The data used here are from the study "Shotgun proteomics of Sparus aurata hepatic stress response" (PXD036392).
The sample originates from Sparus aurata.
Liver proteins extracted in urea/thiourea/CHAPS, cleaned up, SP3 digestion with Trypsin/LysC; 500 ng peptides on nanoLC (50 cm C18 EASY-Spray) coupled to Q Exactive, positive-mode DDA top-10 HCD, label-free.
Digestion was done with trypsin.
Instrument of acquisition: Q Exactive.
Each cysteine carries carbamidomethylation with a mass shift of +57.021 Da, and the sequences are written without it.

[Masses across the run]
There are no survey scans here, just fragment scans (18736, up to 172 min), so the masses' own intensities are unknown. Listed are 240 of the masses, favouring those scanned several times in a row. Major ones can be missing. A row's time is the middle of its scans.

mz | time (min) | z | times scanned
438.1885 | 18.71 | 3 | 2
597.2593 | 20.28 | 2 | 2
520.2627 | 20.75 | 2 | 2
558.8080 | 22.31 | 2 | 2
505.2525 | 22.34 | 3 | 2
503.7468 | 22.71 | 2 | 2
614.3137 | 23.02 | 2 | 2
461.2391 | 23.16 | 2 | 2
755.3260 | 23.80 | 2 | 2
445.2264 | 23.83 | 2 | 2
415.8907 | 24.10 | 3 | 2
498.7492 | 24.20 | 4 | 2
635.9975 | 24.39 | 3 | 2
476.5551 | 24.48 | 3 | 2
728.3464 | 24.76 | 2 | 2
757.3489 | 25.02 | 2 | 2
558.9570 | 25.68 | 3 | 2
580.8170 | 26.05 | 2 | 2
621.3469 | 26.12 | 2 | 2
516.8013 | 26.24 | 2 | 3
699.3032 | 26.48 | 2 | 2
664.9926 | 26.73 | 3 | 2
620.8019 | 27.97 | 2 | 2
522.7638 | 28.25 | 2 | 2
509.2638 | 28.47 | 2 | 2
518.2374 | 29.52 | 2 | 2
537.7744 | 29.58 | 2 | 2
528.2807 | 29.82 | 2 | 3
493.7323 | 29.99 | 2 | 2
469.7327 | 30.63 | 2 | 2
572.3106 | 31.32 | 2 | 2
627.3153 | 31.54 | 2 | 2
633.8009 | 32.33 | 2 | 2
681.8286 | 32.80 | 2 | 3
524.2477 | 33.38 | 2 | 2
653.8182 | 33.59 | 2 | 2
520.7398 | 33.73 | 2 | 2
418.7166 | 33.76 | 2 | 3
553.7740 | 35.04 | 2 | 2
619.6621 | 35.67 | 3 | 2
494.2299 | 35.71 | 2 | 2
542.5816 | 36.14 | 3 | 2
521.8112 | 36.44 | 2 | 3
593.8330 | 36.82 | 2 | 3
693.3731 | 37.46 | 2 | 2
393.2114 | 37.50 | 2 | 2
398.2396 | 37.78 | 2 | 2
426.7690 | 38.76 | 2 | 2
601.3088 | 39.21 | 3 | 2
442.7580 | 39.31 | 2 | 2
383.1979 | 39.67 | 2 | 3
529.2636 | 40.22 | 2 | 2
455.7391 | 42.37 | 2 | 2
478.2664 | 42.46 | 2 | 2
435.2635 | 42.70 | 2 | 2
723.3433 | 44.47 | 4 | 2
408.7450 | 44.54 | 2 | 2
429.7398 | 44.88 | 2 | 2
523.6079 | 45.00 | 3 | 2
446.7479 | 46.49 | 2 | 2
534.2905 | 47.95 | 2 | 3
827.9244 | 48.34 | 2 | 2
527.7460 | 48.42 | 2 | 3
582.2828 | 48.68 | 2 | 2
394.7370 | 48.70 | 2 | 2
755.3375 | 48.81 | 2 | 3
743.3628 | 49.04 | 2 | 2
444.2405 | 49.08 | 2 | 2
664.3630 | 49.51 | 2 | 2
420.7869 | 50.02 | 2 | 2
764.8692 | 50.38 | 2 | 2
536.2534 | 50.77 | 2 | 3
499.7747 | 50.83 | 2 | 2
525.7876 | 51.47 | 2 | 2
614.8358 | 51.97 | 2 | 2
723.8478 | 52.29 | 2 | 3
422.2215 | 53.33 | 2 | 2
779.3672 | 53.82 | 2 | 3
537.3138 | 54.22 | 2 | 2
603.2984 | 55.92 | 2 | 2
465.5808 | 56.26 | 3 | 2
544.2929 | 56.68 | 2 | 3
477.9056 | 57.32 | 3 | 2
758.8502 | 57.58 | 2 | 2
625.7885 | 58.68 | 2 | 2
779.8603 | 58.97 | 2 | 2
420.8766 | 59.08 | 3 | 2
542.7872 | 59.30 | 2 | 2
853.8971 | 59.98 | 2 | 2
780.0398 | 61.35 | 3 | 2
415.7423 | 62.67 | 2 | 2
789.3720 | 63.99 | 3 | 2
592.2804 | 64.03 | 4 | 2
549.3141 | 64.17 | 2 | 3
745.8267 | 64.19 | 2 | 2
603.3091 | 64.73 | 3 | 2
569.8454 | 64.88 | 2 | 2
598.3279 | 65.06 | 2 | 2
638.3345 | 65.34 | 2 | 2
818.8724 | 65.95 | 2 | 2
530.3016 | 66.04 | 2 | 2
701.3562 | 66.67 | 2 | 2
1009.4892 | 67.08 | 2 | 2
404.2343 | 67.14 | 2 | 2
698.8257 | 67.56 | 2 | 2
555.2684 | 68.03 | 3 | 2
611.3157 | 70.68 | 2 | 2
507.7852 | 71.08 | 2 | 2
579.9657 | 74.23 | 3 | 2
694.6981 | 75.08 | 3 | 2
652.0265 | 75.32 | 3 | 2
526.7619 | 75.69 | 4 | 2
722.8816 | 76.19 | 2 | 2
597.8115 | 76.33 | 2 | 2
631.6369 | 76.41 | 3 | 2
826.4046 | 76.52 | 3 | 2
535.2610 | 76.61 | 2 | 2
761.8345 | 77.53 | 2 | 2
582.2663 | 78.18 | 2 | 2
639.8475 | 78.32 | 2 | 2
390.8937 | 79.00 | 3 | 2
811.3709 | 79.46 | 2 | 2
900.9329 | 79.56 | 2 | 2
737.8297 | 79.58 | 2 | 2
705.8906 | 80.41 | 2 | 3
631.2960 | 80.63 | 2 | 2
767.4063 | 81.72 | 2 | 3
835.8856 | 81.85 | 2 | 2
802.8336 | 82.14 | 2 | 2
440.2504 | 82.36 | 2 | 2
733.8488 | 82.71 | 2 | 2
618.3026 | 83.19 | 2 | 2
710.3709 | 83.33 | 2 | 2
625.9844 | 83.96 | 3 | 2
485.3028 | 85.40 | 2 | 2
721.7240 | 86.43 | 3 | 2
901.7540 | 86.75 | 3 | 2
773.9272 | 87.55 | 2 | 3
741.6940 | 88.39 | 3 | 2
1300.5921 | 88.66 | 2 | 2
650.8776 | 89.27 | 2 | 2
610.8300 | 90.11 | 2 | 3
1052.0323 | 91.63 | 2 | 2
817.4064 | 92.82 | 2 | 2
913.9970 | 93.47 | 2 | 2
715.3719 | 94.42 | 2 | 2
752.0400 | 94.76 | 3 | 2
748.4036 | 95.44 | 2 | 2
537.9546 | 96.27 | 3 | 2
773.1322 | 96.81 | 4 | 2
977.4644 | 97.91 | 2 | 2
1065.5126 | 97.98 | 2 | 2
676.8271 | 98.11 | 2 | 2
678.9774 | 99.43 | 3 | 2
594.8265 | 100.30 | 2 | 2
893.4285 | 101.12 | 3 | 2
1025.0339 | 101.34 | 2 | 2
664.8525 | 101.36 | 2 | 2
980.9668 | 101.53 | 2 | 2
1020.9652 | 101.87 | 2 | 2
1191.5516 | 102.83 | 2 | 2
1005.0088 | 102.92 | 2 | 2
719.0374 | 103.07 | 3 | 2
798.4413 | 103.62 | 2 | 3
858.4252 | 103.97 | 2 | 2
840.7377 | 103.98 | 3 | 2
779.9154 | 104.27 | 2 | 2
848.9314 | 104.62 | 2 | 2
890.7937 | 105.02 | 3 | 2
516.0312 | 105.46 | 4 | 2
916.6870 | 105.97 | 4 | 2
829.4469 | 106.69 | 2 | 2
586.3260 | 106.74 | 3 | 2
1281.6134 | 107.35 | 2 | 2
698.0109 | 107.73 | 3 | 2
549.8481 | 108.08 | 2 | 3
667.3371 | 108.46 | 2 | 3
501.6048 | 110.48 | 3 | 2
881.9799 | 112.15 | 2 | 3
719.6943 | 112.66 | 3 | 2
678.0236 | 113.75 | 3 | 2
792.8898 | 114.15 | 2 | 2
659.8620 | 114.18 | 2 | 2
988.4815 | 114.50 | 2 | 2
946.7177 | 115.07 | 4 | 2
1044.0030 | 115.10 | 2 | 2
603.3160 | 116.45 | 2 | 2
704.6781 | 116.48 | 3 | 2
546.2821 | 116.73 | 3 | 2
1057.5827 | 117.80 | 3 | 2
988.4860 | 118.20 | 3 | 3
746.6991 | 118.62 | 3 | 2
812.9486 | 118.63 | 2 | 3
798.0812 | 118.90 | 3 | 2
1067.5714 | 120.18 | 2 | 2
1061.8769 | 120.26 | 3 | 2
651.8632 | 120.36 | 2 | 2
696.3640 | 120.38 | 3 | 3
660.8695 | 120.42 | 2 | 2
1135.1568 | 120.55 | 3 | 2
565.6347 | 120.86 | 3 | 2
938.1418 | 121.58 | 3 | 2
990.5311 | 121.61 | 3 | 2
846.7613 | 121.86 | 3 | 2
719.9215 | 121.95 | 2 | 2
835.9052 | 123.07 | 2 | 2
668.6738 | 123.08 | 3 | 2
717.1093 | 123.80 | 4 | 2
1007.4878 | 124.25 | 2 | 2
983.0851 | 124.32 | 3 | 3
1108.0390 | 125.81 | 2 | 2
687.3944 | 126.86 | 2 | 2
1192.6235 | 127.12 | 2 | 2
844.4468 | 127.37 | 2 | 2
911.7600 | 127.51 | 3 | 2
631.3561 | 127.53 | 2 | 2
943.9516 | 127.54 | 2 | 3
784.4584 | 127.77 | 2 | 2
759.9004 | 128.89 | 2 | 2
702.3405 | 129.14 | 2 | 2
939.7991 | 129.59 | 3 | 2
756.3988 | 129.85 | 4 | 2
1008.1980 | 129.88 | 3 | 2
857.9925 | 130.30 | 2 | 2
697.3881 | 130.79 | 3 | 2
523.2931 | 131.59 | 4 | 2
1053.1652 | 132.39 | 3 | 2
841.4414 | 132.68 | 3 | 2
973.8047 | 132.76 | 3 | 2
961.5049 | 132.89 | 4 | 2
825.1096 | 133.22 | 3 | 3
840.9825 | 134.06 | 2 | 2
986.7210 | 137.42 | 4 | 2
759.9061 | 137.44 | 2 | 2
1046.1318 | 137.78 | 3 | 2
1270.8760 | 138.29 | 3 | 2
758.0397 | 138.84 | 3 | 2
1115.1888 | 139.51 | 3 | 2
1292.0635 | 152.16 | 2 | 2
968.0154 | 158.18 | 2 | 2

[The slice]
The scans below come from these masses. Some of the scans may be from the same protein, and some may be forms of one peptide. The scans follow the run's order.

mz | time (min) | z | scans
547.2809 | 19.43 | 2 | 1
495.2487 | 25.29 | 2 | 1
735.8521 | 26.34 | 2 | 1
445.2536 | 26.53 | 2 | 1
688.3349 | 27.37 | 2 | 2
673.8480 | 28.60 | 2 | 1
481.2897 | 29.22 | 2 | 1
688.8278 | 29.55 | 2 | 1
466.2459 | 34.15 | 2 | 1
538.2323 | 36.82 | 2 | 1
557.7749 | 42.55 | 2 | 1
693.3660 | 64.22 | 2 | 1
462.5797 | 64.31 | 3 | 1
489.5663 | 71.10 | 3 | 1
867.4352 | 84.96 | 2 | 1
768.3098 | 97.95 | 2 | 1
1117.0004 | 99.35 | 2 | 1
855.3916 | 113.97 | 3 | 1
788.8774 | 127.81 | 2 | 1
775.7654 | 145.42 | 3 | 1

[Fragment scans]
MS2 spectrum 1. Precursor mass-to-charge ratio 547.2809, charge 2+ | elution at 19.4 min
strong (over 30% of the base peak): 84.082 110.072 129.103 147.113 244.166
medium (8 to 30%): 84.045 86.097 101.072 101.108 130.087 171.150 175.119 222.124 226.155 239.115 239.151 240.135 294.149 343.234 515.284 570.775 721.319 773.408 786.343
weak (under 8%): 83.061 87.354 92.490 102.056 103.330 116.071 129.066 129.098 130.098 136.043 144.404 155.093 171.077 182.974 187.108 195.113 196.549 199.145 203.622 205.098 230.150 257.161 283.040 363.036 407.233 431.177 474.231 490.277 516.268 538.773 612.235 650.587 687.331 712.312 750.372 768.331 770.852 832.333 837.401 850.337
Peak assignments:
y(1) +K: 147.113
y(2) +M[Oxidation]: 294.149
y(3) +I: 407.233
y(6) +VED: 750.372
y(7) +S: 837.401
b(2) +KQ: 257.161
b(6): 687.331
b(8)^2 +IM[Oxidation]: 474.231
y(1)-H2O: 129.103
y(1)-NH3: 130.087
y(2)-CH4SO: 230.150
y(3)-CH4SO: 343.234
y(7)-CH4SO: 773.408
b(2)-H2O: 239.151
b(2)-NH3: 240.135
a(1): 101.108
parent-CH4SO^2: 515.284
parent-NH3^2: 538.773
immonium E-H2O: 84.045
immonium K-NH3: 84.082
immonium L/I: 86.097
immonium Q: 101.072
immonium E: 102.056
Best candidate: KQSVEDIM[Oxidation]K, 0.99

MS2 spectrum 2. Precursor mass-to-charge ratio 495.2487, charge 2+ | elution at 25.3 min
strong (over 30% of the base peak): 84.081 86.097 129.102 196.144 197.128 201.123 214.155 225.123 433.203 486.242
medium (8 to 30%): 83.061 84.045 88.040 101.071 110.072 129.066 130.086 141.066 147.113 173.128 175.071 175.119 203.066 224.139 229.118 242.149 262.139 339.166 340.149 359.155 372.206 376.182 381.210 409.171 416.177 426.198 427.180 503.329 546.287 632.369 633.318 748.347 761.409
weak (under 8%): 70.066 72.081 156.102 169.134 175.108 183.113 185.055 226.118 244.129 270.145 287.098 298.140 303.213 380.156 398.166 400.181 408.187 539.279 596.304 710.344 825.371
Peak assignments:
y(1) +K: 147.113
y(2) +D: 262.139
y(3) +N: 376.182
y(4) +G: 433.203
y(5) +L: 546.287
y(6) +S: 633.318
y(7) +D: 748.347
b(2) +QL: 242.149
y(1)-H2O: 129.102
y(1)-NH3: 130.086
y(2)-H2O: 244.129
y(3)-NH3: 359.155
y(4)-NH3: 416.177
b(2)-H2O: 224.139
b(2)-NH3: 225.123
b(3)-H2O: 339.166
b(3)-NH3: 340.149
b(4)-H2O: 426.198
b(4)-NH3: 427.180
b(5)-H2O: 539.279
b(6)-H2O: 596.304
b(7)-H2O: 710.344
b(8)-H2O: 825.371
a(1): 101.071
a(2): 214.155
parent-H2O^2: 486.242
SL-CO internal: 173.128
DS-CO internal: 175.071
SL-H2O internal: 183.113
DS-H2O internal: 185.055
SL internal: 201.123
DS internal: 203.066
LD internal: 229.118
GND internal: 287.098
LGND internal: 400.181
immonium Q-NH3: 84.045
immonium K-NH3: 84.081
immonium L/I: 86.097
immonium D: 88.040
Best candidate: QLDSLGNDK, 0.99

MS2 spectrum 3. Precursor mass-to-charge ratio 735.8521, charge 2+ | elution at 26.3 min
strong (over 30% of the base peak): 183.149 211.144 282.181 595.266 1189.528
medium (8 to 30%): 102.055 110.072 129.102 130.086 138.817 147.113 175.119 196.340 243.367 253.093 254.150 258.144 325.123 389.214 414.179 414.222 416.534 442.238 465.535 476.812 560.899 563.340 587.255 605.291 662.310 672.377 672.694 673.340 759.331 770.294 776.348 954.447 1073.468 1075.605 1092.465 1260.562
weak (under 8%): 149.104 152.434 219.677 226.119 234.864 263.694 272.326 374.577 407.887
Peak assignments:
y(1) +K: 147.113
y(3) +NQ: 389.214
y(5) +SE: 605.291
y(6) +G: 662.310
y(7) +N: 776.348
y(10) +GMQ: 1092.465
y(11) +P: 1189.528
y(11)^2: 595.266
y(12) +A: 1260.562
b(2) +PL: 211.144
b(3) +A: 282.181
y(1)-H2O: 129.102
y(1)-NH3: 130.086
y(2)-NH3: 258.144
y(7)-NH3: 759.331
a(2): 183.149
APG internal: 226.119
PGMQ internal: 414.179
immonium E: 102.055
Best candidate: PLAPGMQNGSENQK, 0.99

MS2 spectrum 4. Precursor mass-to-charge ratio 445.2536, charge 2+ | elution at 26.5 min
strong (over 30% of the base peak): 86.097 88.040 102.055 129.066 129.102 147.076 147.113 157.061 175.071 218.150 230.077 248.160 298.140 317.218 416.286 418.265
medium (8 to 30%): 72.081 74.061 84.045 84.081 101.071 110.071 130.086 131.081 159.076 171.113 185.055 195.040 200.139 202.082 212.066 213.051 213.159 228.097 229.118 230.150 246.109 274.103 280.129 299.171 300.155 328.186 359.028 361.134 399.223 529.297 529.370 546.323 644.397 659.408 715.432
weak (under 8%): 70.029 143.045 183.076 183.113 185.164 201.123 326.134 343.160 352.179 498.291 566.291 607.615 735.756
Peak assignments:
y(1) +K: 147.113
y(2) +A: 218.150
y(3) +V: 317.218
y(4) +V: 416.286
y(5) +I: 529.370
y(6) +D: 644.397
y(7) +A: 715.432
b(2) +SS: 175.071
b(3) +A: 246.109
b(4) +D: 361.134
y(1)-H2O: 129.102
y(1)-NH3: 130.086
y(2)-H2O: 200.139
y(2)-NH3: 201.123
b(2)-H2O: 157.061
b(3)-H2O: 228.097
a(2): 147.076
SA-CO internal: 131.081
SA internal: 159.076
VA internal: 171.113
IV-CO internal: 185.164
IV internal: 213.159
DI internal: 229.118
SAD internal: 274.103
ADI internal: 300.155
DIV internal: 328.186
ADIV internal: 399.223
immonium V: 72.081
immonium K-NH3: 84.081
immonium L/I: 86.097
immonium D: 88.040
Best candidate: SSADIVVAK, 0.99

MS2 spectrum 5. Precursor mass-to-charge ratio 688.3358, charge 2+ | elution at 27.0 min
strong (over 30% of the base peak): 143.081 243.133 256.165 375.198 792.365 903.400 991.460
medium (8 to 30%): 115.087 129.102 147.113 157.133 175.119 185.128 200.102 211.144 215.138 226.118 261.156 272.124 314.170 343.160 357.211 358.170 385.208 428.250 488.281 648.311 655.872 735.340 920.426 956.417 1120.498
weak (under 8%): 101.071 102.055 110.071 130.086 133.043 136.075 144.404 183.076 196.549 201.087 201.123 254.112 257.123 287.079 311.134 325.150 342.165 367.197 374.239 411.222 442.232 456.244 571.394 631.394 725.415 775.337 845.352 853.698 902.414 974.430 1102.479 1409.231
Peak assignments:
y(1) +K: 147.113
y(2) +N: 261.156
y(3) +N: 375.198
y(4) +L: 488.281
y(5) +C: 648.311
y(6) +S: 735.340
y(7) +G: 792.365
y(8) +Q: 920.426
y(9) +A: 991.460
y(10) +E: 1120.498
b(2) +AA: 143.081
b(3) +L: 256.165
b(4) +E: 385.208
b(5) +A: 456.244
y(1)-H2O: 129.102
y(1)-NH3: 130.086
y(3)-NH3: 358.170
y(7)-NH3: 775.337
y(8)-H2O: 902.414
y(8)-NH3: 903.400
y(9)-NH3: 974.430
b(4)-H2O: 367.197
a(2): 115.087
a(4): 357.211
a(5): 428.250
AL-CO internal: 157.133
EA-H2O internal: 183.076
AL internal: 185.128
AQ internal: 200.102
EA internal: 201.087
LE-CO internal: 215.138
LE internal: 243.133
AQG internal: 257.123
ALE internal: 314.170
LEAQ internal: 442.232
immonium Q: 101.071
immonium E: 102.055
immonium C(cam): 133.043
Best candidate: AALEAQGSCLNNK, 0.99

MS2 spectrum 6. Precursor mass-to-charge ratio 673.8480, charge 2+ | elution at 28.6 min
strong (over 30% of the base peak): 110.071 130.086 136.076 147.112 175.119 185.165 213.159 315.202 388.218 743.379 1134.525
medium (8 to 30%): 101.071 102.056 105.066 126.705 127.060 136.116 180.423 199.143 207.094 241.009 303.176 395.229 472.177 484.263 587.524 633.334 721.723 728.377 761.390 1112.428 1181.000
Peak assignments:
y(1) +K: 147.112
y(3) +TF: 395.229
y(5) +TH: 633.334
y(6) +Q: 761.390
y(10): 1134.525
b(2) +IV: 213.159
y(1)-NH3: 130.086
y(6)-H2O: 743.379
a(2): 185.165
immonium Q: 101.071
immonium H: 110.071
Best candidate: IVANGMQTHTFK, 0.90

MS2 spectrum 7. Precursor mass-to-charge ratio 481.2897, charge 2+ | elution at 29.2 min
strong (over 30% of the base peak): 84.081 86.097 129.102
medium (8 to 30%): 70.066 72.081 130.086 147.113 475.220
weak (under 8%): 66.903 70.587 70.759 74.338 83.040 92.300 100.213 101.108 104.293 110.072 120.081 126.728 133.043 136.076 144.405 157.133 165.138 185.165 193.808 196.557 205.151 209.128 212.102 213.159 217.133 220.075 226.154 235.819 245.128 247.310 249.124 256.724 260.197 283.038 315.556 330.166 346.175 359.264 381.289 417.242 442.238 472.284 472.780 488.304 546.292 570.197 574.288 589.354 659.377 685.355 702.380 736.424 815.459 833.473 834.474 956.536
Peak assignments:
y(1) +K: 147.113
y(2) +I: 260.197
y(3) +V: 359.264
y(4) +E: 488.304
y(5) +T: 589.354
y(6) +F: 736.424
y(7) +P: 833.473
y(7)^2: 417.242
b(2) +KP: 226.154
b(6): 702.380
b(7) +I: 815.459
y(1)-H2O: 129.102
y(1)-NH3: 130.086
b(2)-NH3: 209.128
b(6)-NH3: 685.355
a(1): 101.108
parent-H2O^2: 472.284
parent-NH3^2: 472.780
VI-CO internal: 185.165
VI internal: 213.159
PF-CO internal: 217.133
PF internal: 245.128
FT internal: 249.124
TEV internal: 330.166
PFT internal: 346.175
PFTE internal: 475.220
PFTEV internal: 574.288
immonium P: 70.066
immonium V: 72.081
immonium K-NH3: 84.081
immonium L/I: 86.097
immonium F: 120.081
Best candidate: KPFTEVIK, 0.99

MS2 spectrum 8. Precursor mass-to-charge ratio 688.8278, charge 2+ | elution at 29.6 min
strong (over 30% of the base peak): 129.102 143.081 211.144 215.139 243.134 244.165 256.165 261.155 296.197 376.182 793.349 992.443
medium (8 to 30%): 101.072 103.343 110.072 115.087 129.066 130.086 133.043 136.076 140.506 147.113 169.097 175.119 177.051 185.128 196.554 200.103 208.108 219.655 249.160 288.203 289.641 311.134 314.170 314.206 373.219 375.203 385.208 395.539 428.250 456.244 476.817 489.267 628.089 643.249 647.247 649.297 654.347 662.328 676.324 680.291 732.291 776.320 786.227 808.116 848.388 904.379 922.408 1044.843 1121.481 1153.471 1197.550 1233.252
Relative to scan 5, this peptide measures about 0.98 Da heavier. The peaks in common include that scan's b(2), b(3), b(4), b(5), y(1) and y(2). Moved by the same mass: that scan's y(3) to 376.182, y(4) to 489.267, y(5) to 649.297, y(7) to 793.349, y(9) to 992.443.
Peak assignments:
y(1) +K: 147.113
y(2) +N: 261.155
y(3) +N[Deamidated]: 376.182
y(4) +L: 489.267
y(5) +C: 649.297
y(7) +GS: 793.349
y(9) +AQ: 992.443
y(10) +E: 1121.481
b(2) +AA: 143.081
b(3) +L: 256.165
b(4) +E: 385.208
b(5) +A: 456.244
y(1)-H2O: 129.102
y(1)-NH3: 130.086
y(7)-NH3: 776.320
y(8)-NH3: 904.379
a(2): 115.087
a(5): 428.250
AL internal: 185.128
AQ internal: 200.103
LE-CO internal: 215.139
LE internal: 243.134
ALE internal: 314.170
immonium Q: 101.072
immonium C(cam): 133.043
Best candidate: AALEAQGSCLN[Deamidated]NK, 0.95

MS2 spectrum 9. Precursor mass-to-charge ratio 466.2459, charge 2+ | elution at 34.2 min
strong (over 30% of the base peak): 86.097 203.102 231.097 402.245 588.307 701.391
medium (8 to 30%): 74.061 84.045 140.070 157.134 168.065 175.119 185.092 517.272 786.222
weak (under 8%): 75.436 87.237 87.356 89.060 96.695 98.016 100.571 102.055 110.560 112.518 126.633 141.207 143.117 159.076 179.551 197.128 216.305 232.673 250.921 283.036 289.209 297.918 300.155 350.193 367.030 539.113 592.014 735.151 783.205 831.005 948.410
Peak assignments:
y(1) +R: 175.119
y(3) +LN: 402.245
y(4) +D: 517.272
y(5) +A: 588.307
y(6) +I: 701.391
b(2) +TE: 231.097
a(1): 74.061
a(2): 203.102
IAD internal: 300.155
immonium E-H2O: 84.045
immonium L/I: 86.097
immonium E: 102.055
Best candidate: TEIADLNR, 0.99

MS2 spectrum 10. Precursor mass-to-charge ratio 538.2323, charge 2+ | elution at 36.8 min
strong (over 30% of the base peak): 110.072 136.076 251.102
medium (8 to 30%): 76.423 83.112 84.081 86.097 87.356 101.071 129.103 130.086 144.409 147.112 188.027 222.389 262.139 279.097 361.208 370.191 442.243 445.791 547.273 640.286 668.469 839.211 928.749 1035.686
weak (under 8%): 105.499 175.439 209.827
Peak assignments:
y(1) +K: 147.112
y(2) +D: 262.139
y(3) +V: 361.208
y(5) +GE: 547.273
b(2) +DY: 279.097
y(1)-H2O: 129.103
y(1)-NH3: 130.086
a(2): 251.102
immonium K-NH3: 84.081
immonium Y: 136.076
Best candidate: DYSYGEVDK, 0.99

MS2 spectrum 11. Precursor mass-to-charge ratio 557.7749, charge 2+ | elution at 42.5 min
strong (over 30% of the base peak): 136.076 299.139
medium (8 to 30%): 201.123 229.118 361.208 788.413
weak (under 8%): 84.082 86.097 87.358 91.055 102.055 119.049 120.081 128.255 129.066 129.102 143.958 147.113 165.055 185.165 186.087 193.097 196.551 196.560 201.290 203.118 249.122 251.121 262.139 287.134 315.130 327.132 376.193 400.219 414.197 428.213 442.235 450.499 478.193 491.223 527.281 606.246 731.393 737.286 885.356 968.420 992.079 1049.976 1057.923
Peak assignments:
y(1) +K: 147.113
y(2) +D: 262.139
y(3) +V: 361.208
y(7): 731.393
y(8) +G: 788.413
b(2) +YY: 327.132
y(1)-H2O: 129.102
a(2): 299.139
GA internal: 129.066
GGA internal: 186.087
GGAE internal: 315.130
immonium K-NH3: 84.082
immonium L/I: 86.097
immonium E: 102.055
immonium Y: 136.076
Best candidate: YYGGAEIVDK, 0.99
Probably co-isolated: VEFMDDSNR (2+, m/z 556.74): b(2) 229.118, y(3) 376.193, y(4) 491.223, y(5) 606.246, y(6) 737.286

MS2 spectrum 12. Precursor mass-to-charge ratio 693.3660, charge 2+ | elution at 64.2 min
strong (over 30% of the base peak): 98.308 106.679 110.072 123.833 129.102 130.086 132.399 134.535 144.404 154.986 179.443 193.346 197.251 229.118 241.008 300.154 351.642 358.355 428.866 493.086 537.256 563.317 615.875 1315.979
Peak assignments:
y(5): 563.317
b(2) +LD: 229.118
b(3) +A: 300.154
y(1)-H2O: 129.102
y(1)-NH3: 130.086
immonium H: 110.072
Best candidate: LDAMHGVVGPYVK, 0.90

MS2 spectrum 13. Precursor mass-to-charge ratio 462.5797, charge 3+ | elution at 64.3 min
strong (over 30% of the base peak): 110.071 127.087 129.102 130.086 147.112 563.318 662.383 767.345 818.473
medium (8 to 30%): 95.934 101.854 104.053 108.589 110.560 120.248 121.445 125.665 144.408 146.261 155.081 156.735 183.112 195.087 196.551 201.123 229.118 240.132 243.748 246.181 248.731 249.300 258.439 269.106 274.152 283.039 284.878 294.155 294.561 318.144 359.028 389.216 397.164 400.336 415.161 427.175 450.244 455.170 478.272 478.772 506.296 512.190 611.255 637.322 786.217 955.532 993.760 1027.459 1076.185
Peak assignments:
y(1) +K: 147.112
y(2) +V: 246.181
y(4) +PY: 506.296
y(5) +G: 563.318
y(6) +V: 662.383
y(8) +GV: 818.473
y(9) +H: 955.532
y(9)^2: 478.272
b(2) +LD: 229.118
y(1)-H2O: 129.102
y(1)-NH3: 130.086
a(2): 201.123
HGV internal: 294.155
GPY internal: 318.144
AMHG internal: 397.164
DAMH internal: 455.170
immonium M: 104.053
immonium H: 110.071
y(9)^2+i: 478.772
Best candidate: LDAMHGVVGPYVK, 0.99

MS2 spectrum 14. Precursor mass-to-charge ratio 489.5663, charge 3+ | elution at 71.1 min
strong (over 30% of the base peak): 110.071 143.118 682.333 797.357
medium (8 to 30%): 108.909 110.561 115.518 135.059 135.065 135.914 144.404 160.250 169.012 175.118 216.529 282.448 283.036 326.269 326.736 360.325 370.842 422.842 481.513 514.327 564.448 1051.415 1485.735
Peak assignments:
y(1) +R: 175.118
y(5): 682.333
y(6) +D: 797.357
a(2): 143.118
immonium H: 110.071
Best candidate: GLQSFHDFSCIR, 0.90

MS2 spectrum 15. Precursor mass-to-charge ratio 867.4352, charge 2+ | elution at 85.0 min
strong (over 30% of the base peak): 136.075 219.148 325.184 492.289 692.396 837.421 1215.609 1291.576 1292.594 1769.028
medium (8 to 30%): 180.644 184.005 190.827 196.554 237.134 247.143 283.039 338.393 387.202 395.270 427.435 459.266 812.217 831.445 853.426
Peak assignments:
y(4): 459.266
y(7) +CVI: 831.445
y(11): 1215.609
b(2) +VF: 247.143
a(2): 219.148
Best candidate: VFANSPDTACVIGLNR, 0.90

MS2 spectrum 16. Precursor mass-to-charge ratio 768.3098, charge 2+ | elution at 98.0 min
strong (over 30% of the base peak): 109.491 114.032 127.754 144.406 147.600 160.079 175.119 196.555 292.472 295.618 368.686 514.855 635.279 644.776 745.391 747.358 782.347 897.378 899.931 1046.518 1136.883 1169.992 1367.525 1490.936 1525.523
Peak assignments:
y(1) +R: 175.119
y(5): 635.279
y(6) +F: 782.347
y(7) +D: 897.378
Best candidate: MTGSDFDFAEMER, 0.90

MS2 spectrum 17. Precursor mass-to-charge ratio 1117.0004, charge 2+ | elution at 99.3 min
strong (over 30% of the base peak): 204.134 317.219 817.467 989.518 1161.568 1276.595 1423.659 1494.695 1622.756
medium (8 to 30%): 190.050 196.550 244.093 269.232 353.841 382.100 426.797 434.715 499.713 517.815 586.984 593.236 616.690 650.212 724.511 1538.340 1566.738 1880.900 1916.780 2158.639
Peak assignments:
y(2) +GK: 204.134
y(3) +L: 317.219
y(7): 817.467
y(9) +GD: 989.518
y(11) +GD: 1161.568
y(12) +D: 1276.595
y(13) +F: 1423.659
y(14) +A: 1494.695
y(16) +GA: 1622.756
b(3) +GGE: 244.093
b(19): 1916.780
b(6)-H2O: 593.236
Best candidate: GGEYGFGAAFDGDGDRNMVLGK, 0.90

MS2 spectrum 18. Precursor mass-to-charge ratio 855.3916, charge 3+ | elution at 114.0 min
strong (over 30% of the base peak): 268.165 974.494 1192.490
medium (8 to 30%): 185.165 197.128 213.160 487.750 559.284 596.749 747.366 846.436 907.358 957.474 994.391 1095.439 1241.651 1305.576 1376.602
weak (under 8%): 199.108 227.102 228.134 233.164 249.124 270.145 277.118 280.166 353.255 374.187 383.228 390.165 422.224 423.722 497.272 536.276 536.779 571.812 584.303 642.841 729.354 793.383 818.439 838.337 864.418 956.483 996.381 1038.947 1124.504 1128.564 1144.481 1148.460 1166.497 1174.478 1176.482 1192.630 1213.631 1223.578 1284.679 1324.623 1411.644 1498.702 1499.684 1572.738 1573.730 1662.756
Peak assignments:
y(4): 422.224
y(5) +H: 559.284
y(7) +SF: 793.383
y(8) +A: 864.418
y(10) +EM: 1124.504
y(11) +V: 1223.578
y(12) +T: 1324.623
y(13) +S: 1411.644
b(2) +VL: 213.160
a(2): 185.165
Best candidate: VLFEMGPEYSSTVEMASFHSTSK, 0.90

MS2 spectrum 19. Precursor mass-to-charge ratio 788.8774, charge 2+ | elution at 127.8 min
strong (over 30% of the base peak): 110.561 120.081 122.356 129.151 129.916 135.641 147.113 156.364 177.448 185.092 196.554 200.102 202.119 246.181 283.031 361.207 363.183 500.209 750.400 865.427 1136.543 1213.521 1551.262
Peak assignments:
y(1) +K: 147.113
y(2) +V: 246.181
y(3) +D: 361.207
y(6) +ELF: 750.400
y(7) +D: 865.427
y(10) +GDV: 1136.543
b(2) +[Acetyl]-AA: 185.092
AQ internal: 200.102
immonium F: 120.081
Best candidate: [Acetyl]-AAQQGDVDELFDVK, 0.99

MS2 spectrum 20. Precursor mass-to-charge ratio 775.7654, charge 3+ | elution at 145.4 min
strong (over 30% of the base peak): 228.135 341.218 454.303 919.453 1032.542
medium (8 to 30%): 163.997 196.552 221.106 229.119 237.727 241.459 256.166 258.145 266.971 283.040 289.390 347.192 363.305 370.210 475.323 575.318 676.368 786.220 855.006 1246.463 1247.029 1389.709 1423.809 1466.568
Peak assignments:
y(4): 575.318
y(5) +T: 676.368
y(7) +DQ: 919.453
y(8) +I: 1032.542
y(12): 1389.709
b(2) +LN: 228.135
b(3) +L: 341.218
b(4) +I: 454.303
y(2)-H2O: 258.145
ID internal: 229.119
AIA internal: 256.166
LGQA internal: 370.210
Best candidate: LNLILGQAIASQAIDQTWLEK, 0.90

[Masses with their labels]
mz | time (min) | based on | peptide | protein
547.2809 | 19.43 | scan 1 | KQSVEDIM[Oxidation]K | efcab7
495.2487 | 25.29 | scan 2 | QLDSLGNDK | Cytoskeletal type II keratin 8 (A0A1S6JYS2)
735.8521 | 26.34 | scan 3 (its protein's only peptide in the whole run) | PLAPGMQNGSENQK | ppdpfa (rests on one peptide)
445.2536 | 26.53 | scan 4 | SSADIVVAK | P4HB
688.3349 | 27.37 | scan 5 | AALEAQGSCLNNK | SHMT2
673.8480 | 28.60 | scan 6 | IVANGMQTHTFK | Galectin (A0A671VTX0)
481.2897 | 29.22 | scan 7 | KPFTEVIK | alanine transaminase (B6A7X7)
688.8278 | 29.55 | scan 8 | AALEAQGSCLN[Deamidated]NK | SHMT2
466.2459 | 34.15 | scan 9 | TEIADLNR | Cytoskeletal type II keratin 8 (A0A1S6JYS2)
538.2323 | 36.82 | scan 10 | DYSYGEVDK | long-chain-fatty-acid--CoA ligase (A0A671VW23)
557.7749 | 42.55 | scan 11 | YYGGAEIVDK | SHMT2
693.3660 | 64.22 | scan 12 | LDAMHGVVGPYVK | efcab7
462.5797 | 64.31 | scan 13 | LDAMHGVVGPYVK | efcab7
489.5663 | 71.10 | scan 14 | GLQSFHDFSCIR | Metalloendopeptidase (A0A671XG76)
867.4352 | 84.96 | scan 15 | VFANSPDTACVIGLNR | PFKL
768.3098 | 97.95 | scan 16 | MTGSDFDFAEMER | GDI2
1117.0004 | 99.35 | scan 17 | GGEYGFGAAFDGDGDRNMVLGK | efcab7
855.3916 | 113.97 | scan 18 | VLFEMGPEYSSTVEMASFHSTSK | alanine transaminase (B6A7X7)
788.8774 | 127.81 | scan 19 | [Acetyl]-AAQQGDVDELFDVK | COPE
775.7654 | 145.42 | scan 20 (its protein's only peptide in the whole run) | LNLILGQAIASQAIDQTWLEK | ND5 (rests on one peptide)

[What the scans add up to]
- Scans 1, 12, 13 and 17: 3 peptides of Phosphoglucomutase 1 (efcab7, A0A671W698). These scans cover residues 281-293, 337-358 and 465-473 of its 621 residues.
- Scans 2 and 9: 2 peptides of Cytoskeletal type II keratin 8 (A0A1S6JYS2). These scans cover residues 180-188 and 335-342 of its 540 residues.
- Scans 5, 8 and 11: 2 peptides of Serine hydroxymethyltransferase (SHMT2, A0A671VP96). These scans cover residues 130-142 and 152-161 of its 550 residues.
- Scans 7 and 18: 2 peptides of alanine transaminase (B6A7X7). These scans cover residues 76-83 and 310-332 of its 514 residues.